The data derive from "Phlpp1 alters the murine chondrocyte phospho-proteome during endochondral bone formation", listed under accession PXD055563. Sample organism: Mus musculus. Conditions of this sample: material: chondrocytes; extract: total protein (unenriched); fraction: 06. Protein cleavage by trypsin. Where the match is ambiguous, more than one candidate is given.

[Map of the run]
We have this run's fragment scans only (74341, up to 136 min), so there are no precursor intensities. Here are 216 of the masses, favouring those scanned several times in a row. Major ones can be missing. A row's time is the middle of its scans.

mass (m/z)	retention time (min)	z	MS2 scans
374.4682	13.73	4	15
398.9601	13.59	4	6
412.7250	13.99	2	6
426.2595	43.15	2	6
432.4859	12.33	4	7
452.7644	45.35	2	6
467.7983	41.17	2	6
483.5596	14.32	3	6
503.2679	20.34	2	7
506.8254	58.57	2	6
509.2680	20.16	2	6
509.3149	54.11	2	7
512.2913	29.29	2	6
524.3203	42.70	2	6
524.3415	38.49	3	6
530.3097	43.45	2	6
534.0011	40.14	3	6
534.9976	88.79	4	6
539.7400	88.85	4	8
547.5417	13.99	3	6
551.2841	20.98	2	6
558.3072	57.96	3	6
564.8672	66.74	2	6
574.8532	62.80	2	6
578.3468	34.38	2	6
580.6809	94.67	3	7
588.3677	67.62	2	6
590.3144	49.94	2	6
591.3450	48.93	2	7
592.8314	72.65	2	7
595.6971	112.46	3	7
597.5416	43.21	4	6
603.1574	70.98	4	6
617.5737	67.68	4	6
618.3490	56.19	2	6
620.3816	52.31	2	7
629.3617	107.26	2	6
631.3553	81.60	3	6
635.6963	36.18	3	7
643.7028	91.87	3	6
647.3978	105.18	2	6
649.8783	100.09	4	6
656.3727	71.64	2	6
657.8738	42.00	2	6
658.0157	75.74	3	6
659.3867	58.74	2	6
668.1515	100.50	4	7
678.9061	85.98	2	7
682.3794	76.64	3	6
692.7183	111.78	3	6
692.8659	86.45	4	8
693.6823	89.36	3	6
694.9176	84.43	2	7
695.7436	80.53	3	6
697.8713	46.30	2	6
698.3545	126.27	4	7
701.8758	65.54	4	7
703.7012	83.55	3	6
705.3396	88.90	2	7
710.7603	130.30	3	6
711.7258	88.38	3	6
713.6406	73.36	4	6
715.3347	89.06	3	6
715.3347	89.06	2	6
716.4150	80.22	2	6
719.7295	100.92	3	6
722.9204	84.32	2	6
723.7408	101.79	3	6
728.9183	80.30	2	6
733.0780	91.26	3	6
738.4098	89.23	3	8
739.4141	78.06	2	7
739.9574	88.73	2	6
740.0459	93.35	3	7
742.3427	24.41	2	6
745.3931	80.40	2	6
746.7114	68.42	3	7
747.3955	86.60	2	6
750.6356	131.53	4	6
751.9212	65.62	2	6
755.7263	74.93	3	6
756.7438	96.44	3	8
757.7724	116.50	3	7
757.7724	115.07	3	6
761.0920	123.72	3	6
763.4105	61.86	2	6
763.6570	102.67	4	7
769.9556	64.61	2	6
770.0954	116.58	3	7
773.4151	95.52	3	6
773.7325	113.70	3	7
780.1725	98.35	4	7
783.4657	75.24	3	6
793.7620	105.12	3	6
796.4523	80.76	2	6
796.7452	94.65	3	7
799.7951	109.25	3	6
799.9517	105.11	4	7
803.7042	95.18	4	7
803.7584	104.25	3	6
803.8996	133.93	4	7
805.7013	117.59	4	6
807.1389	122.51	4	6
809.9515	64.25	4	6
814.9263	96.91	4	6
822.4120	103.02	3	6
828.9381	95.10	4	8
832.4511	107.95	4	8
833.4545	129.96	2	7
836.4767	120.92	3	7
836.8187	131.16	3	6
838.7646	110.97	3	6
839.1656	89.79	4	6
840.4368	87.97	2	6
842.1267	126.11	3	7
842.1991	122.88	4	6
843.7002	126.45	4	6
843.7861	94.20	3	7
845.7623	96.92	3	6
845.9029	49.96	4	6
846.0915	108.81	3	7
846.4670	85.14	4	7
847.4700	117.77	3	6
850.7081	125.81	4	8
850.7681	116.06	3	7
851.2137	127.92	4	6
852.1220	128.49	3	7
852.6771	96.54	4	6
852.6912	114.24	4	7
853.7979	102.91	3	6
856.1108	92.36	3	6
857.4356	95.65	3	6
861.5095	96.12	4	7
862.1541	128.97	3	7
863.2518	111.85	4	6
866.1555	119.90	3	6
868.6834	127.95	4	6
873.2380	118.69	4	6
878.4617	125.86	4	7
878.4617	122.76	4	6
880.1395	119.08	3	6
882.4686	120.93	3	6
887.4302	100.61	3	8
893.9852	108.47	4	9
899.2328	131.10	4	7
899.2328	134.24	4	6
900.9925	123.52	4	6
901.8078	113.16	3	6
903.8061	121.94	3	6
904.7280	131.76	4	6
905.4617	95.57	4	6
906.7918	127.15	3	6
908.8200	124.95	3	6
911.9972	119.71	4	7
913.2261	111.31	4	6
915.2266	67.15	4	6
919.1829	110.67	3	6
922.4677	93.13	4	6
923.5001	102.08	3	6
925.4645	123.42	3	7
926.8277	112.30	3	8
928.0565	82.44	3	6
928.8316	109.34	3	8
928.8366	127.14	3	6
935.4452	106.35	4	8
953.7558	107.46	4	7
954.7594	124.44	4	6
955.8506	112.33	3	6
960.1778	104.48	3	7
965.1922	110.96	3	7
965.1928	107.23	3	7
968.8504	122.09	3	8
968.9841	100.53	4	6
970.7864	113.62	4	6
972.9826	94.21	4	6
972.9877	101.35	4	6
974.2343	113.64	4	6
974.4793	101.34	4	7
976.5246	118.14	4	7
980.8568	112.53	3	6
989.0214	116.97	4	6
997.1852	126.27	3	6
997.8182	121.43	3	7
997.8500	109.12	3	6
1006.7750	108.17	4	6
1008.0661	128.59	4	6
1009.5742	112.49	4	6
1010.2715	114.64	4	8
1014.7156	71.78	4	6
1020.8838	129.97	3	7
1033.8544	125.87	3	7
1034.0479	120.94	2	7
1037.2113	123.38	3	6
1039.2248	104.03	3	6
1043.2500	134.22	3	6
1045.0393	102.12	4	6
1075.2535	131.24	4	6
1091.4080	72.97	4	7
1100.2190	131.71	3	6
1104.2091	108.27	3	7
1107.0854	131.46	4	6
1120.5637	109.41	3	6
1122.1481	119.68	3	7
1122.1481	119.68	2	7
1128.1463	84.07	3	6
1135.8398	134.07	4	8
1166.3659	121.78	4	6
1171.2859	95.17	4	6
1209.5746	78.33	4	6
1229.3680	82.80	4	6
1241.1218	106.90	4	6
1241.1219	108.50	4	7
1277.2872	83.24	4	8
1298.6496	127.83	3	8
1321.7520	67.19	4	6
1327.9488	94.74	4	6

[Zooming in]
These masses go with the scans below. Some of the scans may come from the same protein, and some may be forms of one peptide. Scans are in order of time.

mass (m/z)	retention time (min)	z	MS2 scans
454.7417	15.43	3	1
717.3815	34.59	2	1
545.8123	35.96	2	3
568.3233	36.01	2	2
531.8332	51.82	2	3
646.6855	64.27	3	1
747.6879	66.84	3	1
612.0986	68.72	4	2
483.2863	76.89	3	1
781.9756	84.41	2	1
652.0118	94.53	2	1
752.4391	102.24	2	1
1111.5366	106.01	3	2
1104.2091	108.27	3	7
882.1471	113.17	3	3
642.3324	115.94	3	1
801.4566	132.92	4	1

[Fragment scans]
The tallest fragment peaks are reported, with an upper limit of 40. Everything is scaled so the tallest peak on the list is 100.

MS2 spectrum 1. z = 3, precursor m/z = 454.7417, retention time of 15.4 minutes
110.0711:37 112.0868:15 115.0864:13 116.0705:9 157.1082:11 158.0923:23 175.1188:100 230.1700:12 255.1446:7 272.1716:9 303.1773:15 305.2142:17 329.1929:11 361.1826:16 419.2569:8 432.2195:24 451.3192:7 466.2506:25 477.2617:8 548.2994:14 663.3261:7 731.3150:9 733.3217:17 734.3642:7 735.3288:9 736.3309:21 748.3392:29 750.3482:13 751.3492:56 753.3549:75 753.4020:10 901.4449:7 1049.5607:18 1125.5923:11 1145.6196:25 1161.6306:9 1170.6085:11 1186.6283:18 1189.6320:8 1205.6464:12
Putative peptide: not identified

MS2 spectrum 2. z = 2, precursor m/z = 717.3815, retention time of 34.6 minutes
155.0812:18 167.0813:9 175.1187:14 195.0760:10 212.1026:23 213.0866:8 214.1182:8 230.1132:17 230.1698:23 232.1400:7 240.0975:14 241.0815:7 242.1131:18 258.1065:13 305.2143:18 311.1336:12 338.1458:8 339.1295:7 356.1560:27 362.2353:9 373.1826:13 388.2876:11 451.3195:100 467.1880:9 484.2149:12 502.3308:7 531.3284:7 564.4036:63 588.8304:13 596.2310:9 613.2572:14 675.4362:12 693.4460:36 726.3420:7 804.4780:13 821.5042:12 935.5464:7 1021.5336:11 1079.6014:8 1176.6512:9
Putative peptide: no reliable match

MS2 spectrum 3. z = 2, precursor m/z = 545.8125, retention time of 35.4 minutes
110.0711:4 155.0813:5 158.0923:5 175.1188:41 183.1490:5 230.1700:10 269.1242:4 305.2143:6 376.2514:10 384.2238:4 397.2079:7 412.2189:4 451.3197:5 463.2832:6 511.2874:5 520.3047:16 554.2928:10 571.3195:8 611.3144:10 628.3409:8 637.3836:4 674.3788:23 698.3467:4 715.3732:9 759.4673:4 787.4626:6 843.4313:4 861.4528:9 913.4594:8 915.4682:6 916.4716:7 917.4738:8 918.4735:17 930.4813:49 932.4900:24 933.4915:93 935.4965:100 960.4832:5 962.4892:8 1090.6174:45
Putative peptide: [+304.2071]-ASGPGLER
Confidence in the match: 0.99
Lower-ranked matches: none
From: Filamin-C (Flnc, Q8VHX6)
Labelled peaks:
158.0923	y1-NH3
175.1188	y1
305.2143	cleaved tag
376.2514	b1
397.2079	internal-PGLE
463.2832	b2
520.3047	b3
554.2928	y5-NH3
571.3195	y5
611.3144	y6-NH3
628.3409	y6
674.3788	b5
698.3467	y7-NH3
715.3732	y7
759.4673	a6
787.4626	b6
1090.6174	precursor

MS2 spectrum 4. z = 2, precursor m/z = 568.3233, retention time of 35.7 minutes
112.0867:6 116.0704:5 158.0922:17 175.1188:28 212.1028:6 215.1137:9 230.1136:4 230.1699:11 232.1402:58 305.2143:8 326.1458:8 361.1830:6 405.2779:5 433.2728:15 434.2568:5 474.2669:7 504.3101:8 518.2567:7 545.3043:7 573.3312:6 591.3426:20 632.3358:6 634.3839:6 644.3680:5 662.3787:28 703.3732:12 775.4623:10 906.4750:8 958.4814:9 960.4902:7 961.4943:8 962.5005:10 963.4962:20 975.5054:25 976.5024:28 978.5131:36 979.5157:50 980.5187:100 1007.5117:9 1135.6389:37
Putative peptide: [+304.2071]-QASALEGR
Confidence in the match: 0.99
Lower-ranked matches: none
From: Exosome complex exonuclease RRP44 (Dis3, Q9CSH3)
Labelled peaks:
112.0867	imm(R-NH3)
158.0922	y1-NH3
175.1188	y1
212.1028	internal-ASA-H2O
215.1137	y2-NH3
230.1136	internal-ASA
232.1402	y2
305.2143	cleaved tag
361.1830	y3
405.2779	a1
433.2728	b1
474.2669	y4
504.3101	b2
545.3043	y5
573.3312	b3-H2O
591.3426	b3
632.3358	y6
634.3839	a4
644.3680	b4-H2O
662.3787	b4
703.3732	y7
775.4623	b5
1135.6389	precursor

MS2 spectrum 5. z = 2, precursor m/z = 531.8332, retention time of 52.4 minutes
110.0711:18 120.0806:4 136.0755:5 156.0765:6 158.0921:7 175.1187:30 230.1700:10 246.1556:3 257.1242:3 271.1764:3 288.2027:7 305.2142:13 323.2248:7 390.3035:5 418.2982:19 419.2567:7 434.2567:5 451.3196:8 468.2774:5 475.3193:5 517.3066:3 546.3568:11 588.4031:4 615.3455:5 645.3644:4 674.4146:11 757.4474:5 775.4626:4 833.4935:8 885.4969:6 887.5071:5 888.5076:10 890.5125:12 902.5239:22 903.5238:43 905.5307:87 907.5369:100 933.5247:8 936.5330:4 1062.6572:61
Putative peptide: unidentified

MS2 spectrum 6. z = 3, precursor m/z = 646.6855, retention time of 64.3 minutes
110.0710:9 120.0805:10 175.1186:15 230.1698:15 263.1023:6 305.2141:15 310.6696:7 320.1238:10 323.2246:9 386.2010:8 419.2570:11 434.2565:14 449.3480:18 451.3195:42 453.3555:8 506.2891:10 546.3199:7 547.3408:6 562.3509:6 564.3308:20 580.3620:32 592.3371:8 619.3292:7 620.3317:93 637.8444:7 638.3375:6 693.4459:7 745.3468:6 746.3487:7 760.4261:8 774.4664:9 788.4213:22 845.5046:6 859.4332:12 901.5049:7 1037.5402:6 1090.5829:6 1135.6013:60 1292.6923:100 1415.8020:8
Putative peptide: [+304.2071]-NSNPALN[+0.9840]DNLEK[+304.2071]
Confidence in the match: 0.55
Lower-ranked matches: [+304.2071]-NSNPALNDN[+0.9840]LEK[+304.2071] [0.40]
Localization is not certain.
From: Chloride intracellular channel protein 1 (Clic1, Q9Z1Q5)
Labelled peaks for the first candidate:
305.2141	cleaved tag
419.2570	b1
451.3195	y1
506.2891	b2
562.3509	y2-H2O
580.3620	y2
592.3371	a3
620.3317	b3
693.4459	y3
760.4261	a5
788.4213	b5
901.5049	b6
1037.5402	y6

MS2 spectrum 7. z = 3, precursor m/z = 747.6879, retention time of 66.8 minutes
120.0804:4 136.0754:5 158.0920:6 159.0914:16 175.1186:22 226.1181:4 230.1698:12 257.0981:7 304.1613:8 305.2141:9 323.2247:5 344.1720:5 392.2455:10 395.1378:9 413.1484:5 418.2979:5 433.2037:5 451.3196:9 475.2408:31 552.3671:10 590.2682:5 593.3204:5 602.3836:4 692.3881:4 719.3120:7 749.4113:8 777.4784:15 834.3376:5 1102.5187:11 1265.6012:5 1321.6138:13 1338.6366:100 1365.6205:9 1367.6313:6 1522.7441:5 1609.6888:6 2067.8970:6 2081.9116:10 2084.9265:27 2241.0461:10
Putative peptide: [+304.2071]-IFREEQNGEDEDGGWR
Confidence in the match: 0.90
Lower-ranked matches: none
From: GRB10-interacting GYF protein 2 (Gigyf2, Q6Y7W8)
Labelled peaks:
120.0804	imm(F)
158.0920	y1-NH3
159.0914	imm(W)
175.1186	y1
305.2141	cleaved tag
344.1720	y2-NH3
418.2979	b1
475.2408	y4
590.2682	y5
719.3120	y6
834.3376	y7
1522.7441	b10
2241.0461	precursor

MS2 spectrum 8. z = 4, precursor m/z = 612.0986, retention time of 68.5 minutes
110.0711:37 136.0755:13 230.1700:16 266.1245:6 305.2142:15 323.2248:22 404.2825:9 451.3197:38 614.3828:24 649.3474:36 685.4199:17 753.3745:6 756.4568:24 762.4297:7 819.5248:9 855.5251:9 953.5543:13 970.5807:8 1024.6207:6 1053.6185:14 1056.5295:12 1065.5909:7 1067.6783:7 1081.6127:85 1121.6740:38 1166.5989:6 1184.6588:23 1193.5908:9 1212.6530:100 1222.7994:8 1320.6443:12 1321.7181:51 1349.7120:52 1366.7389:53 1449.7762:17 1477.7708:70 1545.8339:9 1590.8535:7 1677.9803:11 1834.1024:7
Putative peptide: [+304.2071]-VNFWVESRLGNRTMK[+304.2071]
Confidence in the match: 0.30
Lower-ranked matches: none
Labelled peaks:
305.2142	cleaved tag
404.2825	b1
451.3197	y1
953.5543	y5
1166.5989	b7

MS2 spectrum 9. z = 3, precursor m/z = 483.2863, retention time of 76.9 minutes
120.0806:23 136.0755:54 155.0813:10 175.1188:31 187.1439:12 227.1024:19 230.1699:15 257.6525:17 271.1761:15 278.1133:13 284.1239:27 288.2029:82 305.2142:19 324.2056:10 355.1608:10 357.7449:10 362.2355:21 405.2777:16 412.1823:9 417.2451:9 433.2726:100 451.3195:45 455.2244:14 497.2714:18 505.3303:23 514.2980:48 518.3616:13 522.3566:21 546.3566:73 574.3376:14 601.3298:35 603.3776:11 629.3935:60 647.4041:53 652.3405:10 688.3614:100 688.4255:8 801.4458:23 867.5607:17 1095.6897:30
Putative peptide: [+304.2071]-GALTLSSPEIR
Confidence in the match: 0.99
Lower-ranked matches: none
From: Exosome complex exonuclease RRP44 (Dis3, Q9CSH3)
Labelled peaks:
175.1188	y1
227.1024	internal-PE
257.6525	y4++
271.1761	y2-NH3
288.2029	y2
305.2142	cleaved tag
362.2355	b1
405.2777	a2
417.2451	y3
433.2726	b2
497.2714	y4-NH3
514.2980	y4
518.3616	a3
546.3566	b3
601.3298	y5
629.3935	b4-H2O
647.4041	b4
688.3614	y6
801.4458	y7

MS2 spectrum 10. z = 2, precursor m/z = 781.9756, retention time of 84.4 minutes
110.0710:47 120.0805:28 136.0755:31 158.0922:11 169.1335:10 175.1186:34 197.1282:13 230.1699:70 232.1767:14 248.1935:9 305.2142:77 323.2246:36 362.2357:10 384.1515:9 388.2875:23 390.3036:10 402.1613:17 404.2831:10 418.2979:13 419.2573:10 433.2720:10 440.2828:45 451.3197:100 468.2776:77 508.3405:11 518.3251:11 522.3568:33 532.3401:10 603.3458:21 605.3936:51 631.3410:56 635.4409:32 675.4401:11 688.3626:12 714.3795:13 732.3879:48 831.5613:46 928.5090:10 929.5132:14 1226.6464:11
Putative peptide: [+304.2071]-YYTPVLAK[+304.2071]
Confidence in the match: 0.99
Lower-ranked matches: none
From: Signal transducer and activator of transcription 5A (Stat5a, P42230)
Labelled peaks:
136.0755	imm(Y)
169.1335	internal-PV-CO
197.1282	internal-PV
305.2142	cleaved tag
440.2828	a1
451.3197	y1
468.2776	b1
522.3568	y2
603.3458	a2
631.3410	b2
635.4409	y3
714.3795	b3-H2O
732.3879	b3
831.5613	y5
928.5090	b5

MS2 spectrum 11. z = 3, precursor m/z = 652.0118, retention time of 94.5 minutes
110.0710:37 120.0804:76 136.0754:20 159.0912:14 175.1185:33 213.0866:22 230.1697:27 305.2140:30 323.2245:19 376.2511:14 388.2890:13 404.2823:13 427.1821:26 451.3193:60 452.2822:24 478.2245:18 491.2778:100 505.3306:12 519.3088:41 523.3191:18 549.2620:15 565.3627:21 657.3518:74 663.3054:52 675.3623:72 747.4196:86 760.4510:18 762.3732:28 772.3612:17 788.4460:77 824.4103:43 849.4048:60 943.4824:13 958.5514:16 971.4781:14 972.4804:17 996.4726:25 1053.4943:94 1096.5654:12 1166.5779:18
Putative peptide: [+304.2071]-ADPSLLGFSVNASSER
Confidence in the match: 0.99
Lower-ranked matches: none
From: GRB10-interacting GYF protein 2 (Gigyf2, Q6Y7W8)
Labelled peaks:
120.0804	imm(F)
175.1185	y1
213.0866	internal-DP
305.2140	cleaved tag
376.2511	b1
478.2245	y4
491.2778	b2
549.2620	y5
657.3518	b4-H2O
663.3054	y6
675.3623	b4
760.4510	a5
762.3732	y7
788.4460	b5
849.4048	y8
958.5514	b7
996.4726	y9
1053.4943	y10
1166.5779	y11

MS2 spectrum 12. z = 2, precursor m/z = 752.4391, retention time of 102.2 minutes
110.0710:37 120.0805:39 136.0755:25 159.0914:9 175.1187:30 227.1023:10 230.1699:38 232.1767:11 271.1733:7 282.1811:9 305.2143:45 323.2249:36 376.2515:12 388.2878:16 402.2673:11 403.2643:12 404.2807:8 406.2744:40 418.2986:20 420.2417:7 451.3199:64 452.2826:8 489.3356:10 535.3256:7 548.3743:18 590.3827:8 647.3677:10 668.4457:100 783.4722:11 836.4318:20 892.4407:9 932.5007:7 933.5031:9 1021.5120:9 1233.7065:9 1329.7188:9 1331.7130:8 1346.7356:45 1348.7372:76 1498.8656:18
Putative peptide: [+304.2071]-LTSDDPLAVLR
Confidence in the match: 0.99
Lower-ranked matches: none
From: TELO2-interacting protein 1 homolog (Tti1, Q91V83)
Labelled peaks:
175.1187	y1
271.1733	y2-NH3
282.1811	internal-PLA
305.2143	cleaved tag
418.2986	b1
668.4457	y6
783.4722	y7
836.4318	b5

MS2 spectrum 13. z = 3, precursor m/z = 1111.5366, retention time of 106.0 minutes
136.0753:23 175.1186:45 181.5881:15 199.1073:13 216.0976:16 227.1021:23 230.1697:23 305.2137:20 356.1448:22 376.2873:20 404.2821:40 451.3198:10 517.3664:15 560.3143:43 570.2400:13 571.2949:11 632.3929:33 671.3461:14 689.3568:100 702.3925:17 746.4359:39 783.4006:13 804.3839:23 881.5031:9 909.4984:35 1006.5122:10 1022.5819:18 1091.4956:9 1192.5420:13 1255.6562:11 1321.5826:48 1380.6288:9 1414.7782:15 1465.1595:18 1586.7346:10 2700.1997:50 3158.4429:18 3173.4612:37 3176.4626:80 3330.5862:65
Putative peptide: [+304.2071]-VLDNYLTSPLPEEVDETSAEDEGISQR and a sodium ion in place of a proton (+21.982 Da), position not fixed by the fragments
Confidence in the match: 0.90
Lower-ranked matches: none
From: Chloride intracellular channel protein 1 (Clic1, Q9Z1Q5)
Labelled peaks:
136.0753	imm(Y)
175.1186	y1
216.0976	internal-SQ
305.2137	cleaved tag
376.2873	a1
404.2821	b1
517.3664	b2
560.3143	y5
632.3929	b3
671.3461	y6-H2O
689.3568	y6
746.4359	b4
804.3839	y7
881.5031	a5
909.4984	b5
1022.5819	b6
1091.4956	y10
1192.5420	y11
1321.5826	y12
1465.1595	y26++

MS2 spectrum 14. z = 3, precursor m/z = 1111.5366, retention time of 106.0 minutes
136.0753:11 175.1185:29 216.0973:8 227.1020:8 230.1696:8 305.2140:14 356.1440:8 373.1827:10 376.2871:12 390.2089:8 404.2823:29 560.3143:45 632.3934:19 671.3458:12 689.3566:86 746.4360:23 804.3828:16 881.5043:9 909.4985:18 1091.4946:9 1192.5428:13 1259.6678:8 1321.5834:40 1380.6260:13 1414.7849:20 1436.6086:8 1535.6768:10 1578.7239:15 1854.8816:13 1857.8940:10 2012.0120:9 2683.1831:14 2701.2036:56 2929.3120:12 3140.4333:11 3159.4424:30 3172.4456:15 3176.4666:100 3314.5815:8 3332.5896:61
The same precursor as scan 13 and at about the same time. Shared peaks include scan 13's b5, y1, y5, y6, y7, y10, y11 and y12.
Putative peptide: [+304.2071]-VLDNYLTSPLPEEVDETSAEDEGISQR, carrying a sodium ion in place of a proton (+21.982 Da) at an undetermined site
Confidence in the match: 0.90
Lower-ranked matches: none
From: Chloride intracellular channel protein 1 (Clic1, Q9Z1Q5)
Labelled peaks:
136.0753	imm(Y)
175.1185	y1
216.0973	internal-SQ
305.2140	cleaved tag
373.1827	y3-NH3
376.2871	a1
390.2089	y3
404.2823	b1
560.3143	y5
632.3934	b3
671.3458	y6-H2O
689.3566	y6
746.4360	b4
804.3828	y7
881.5043	a5
909.4985	b5
1091.4946	y10
1192.5428	y11
1321.5834	y12
1436.6086	y13
1535.6768	y14
2012.0120	b15
2683.1831	y24-H2O
2701.2036	y24
2929.3120	y26
3332.5896	precursor

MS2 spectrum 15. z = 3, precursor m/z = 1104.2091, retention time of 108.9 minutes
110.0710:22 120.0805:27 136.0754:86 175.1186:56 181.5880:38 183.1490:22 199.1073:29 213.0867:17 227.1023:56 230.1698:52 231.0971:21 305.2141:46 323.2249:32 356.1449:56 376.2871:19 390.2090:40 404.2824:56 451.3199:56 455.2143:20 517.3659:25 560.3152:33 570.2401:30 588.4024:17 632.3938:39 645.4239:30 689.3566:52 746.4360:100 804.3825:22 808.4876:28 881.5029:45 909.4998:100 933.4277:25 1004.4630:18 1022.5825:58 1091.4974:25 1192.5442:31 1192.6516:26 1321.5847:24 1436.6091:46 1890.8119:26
Compared with scan 13, this peptide measures about 21.98 Da lighter. The peaks in common include scan 13's b6, y1, y5, y6, y7, y10, y11 and y12.
Putative peptide: [+304.2071]-VLDNYLTSPLPEEVDETSAEDEGISQR
Confidence in the match: 0.99
Lower-ranked matches: none
From: Chloride intracellular channel protein 1 (Clic1, Q9Z1Q5)
Labelled peaks:
136.0754	imm(Y)
175.1186	y1
199.1073	internal-PE-CO
213.0867	internal-ET-H2O
227.1023	internal-PE
231.0971	internal-ET
305.2141	cleaved tag
356.1449	internal-PEE
376.2871	a1
390.2090	y3
404.2824	b1
455.2143	internal-PEEV
517.3659	b2
560.3152	y5
570.2401	internal-PEEVD
632.3938	b3
689.3566	y6
746.4360	b4
804.3825	y7
881.5029	a5
909.4998	b5
933.4277	y8
1004.4630	y9
1022.5825	b6
1091.4974	y10
1192.5442	y11
1192.6516	b8-H2O
1321.5847	y12
1436.6091	y13
1890.8119	y17

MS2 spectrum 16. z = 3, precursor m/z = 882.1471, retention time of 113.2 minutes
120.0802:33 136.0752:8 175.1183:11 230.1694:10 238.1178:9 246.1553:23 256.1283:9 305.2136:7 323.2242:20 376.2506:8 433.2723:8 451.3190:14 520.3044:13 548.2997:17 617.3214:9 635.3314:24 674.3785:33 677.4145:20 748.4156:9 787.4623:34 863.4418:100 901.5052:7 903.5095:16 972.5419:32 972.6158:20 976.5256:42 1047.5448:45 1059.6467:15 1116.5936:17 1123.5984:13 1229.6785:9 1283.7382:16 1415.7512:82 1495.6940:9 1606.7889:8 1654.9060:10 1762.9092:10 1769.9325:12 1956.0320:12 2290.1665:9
Putative peptide: [+304.2071]-ASGPGLNASGIPASLPVEFTIDAR
Confidence in the match: 0.90
Lower-ranked matches: none
From: Filamin-C (Flnc, Q8VHX6)
Labelled peaks:
120.0802	imm(F)
175.1183	y1
238.1178	internal-PAS-H2O
246.1553	y2
256.1283	internal-PAS
305.2136	cleaved tag
376.2506	b1
520.3044	b3
674.3785	b5
787.4623	b6
901.5052	b7
972.5419	b8
1047.5448	y9
1116.5936	b10
1229.6785	b11
1415.7512	y13

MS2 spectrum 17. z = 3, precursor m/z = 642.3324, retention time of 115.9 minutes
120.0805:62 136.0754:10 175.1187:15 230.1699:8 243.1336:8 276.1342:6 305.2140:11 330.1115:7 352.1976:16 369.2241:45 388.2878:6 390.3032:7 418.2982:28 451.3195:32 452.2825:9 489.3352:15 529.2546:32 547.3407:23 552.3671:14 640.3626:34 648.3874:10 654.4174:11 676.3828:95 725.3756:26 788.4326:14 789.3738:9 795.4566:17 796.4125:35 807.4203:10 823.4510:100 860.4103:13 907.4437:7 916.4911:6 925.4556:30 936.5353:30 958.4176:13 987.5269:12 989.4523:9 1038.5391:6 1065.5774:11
Putative peptide: [+304.2071]-IEEFLEAM[+15.9949]LC[+57.0215]PPR
Confidence in the match: 0.99
Lower-ranked matches: none
From: Chloride intracellular channel protein 1 (Clic1, Q9Z1Q5)
Labelled peaks:
120.0805	imm(F)
175.1187	y1
243.1336	internal-LE
305.2140	cleaved tag
352.1976	y3-NH3
369.2241	y3
390.3032	a1
418.2982	b1
529.2546	y4
547.3407	b2
648.3874	a3
676.3828	b3
725.3756	y6-CH4SO
789.3738	y6
795.4566	a4
796.4125	y7-CH4SO
823.4510	b4
860.4103	y7
925.4556	y8-CH4SO
936.5353	b5
989.4523	y8
1038.5391	y9-CH4SO
1065.5774	b6

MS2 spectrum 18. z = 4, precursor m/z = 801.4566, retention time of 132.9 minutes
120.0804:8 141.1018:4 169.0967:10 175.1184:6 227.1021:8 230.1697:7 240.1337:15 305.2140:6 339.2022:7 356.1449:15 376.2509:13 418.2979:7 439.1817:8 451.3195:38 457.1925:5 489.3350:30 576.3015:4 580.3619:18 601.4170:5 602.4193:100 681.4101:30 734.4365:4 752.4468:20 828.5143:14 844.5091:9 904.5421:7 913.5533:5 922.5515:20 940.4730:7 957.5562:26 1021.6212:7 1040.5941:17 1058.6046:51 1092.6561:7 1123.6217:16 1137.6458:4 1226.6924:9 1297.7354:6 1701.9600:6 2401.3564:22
Putative peptide: [+304.2071]-ALLPEETPAAVLSSAENIAVGLATEK[+304.2071]
Confidence in the match: 0.99
Lower-ranked matches: none
From: Codanin-1 (Cdan1, Q8CC12)
Labelled peaks:
141.1018	internal-PA-CO
169.0967	internal-PA
227.1021	internal-PE
240.1337	internal-PAA
305.2140	cleaved tag
339.2022	internal-PAAV
356.1449	internal-PEE
376.2509	b1
451.3195	y1
457.1925	internal-PEET
489.3350	b2
580.3619	y2
602.4193	b3
681.4101	y3
734.4365	y4-H2O
752.4468	y4
828.5143	b5
904.5421	y6-H2O
922.5515	y6
957.5562	b6
1021.6212	y7
1040.5941	b7-H2O
1058.6046	b7
1092.6561	y8
1123.6217	y20++
1137.6458	b8-H2O
1226.6924	b9
1297.7354	b10

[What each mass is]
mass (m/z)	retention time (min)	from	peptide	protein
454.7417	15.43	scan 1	no label	-
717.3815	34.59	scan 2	no label	-
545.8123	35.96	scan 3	[+304.2071]-ASGPGLER	Flnc
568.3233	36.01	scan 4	[+304.2071]-QASALEGR	Dis3
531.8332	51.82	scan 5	no label	-
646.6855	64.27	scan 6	[+304.2071]-NSNPALN[+0.9840]DNLEK[+304.2071] (site uncertain)	Clic1
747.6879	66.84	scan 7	[+304.2071]-IFREEQNGEDEDGGWR	Gigyf2
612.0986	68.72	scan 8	[+304.2071]-VNFWVESRLGNRTMK[+304.2071] (only a guess)	-
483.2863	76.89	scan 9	[+304.2071]-GALTLSSPEIR	Dis3
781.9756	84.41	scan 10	[+304.2071]-YYTPVLAK[+304.2071]	Stat5a
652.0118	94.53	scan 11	[+304.2071]-ADPSLLGFSVNASSER	Gigyf2
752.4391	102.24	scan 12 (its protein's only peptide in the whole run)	[+304.2071]-LTSDDPLAVLR	Tti1 (rests on one peptide)
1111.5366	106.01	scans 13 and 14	[+304.2071]-VLDNYLTSPLPEEVDETSAEDEGISQR with a sodium ion in place of a proton (+21.982 Da); the site is not settled	Clic1
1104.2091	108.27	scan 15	[+304.2071]-VLDNYLTSPLPEEVDETSAEDEGISQR	Clic1
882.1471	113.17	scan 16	[+304.2071]-ASGPGLNASGIPASLPVEFTIDAR	Flnc
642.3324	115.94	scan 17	[+304.2071]-IEEFLEAM[+15.9949]LC[+57.0215]PPR	Clic1
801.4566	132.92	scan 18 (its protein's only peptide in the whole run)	[+304.2071]-ALLPEETPAAVLSSAENIAVGLATEK[+304.2071]	Cdan1 (rests on one peptide)

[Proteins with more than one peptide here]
- Scans 3 and 16: 2 peptides of Filamin-C (Flnc, Q8VHX6). These scans cover residues 1161-1168 and 1545-1568 of its 2726 residues.
- Scans 4 and 9: 2 peptides of Exosome complex exonuclease RRP44 (Dis3, Q9CSH3). These scans cover residues 389-396 and 628-638 of its 958 residues.
- Scans 6, 13, 14, 15 and 17: 3 peptides of Chloride intracellular channel protein 1 (Clic1, Q9Z1Q5). These scans cover residues 80-92, 120-131 and 139-165 of its 241 residues.
- Scans 7 and 11: 2 peptides of GRB10-interacting GYF protein 2 (Gigyf2, Q6Y7W8). These scans cover residues 207-222 and 1264-1279 of its 1291 residues.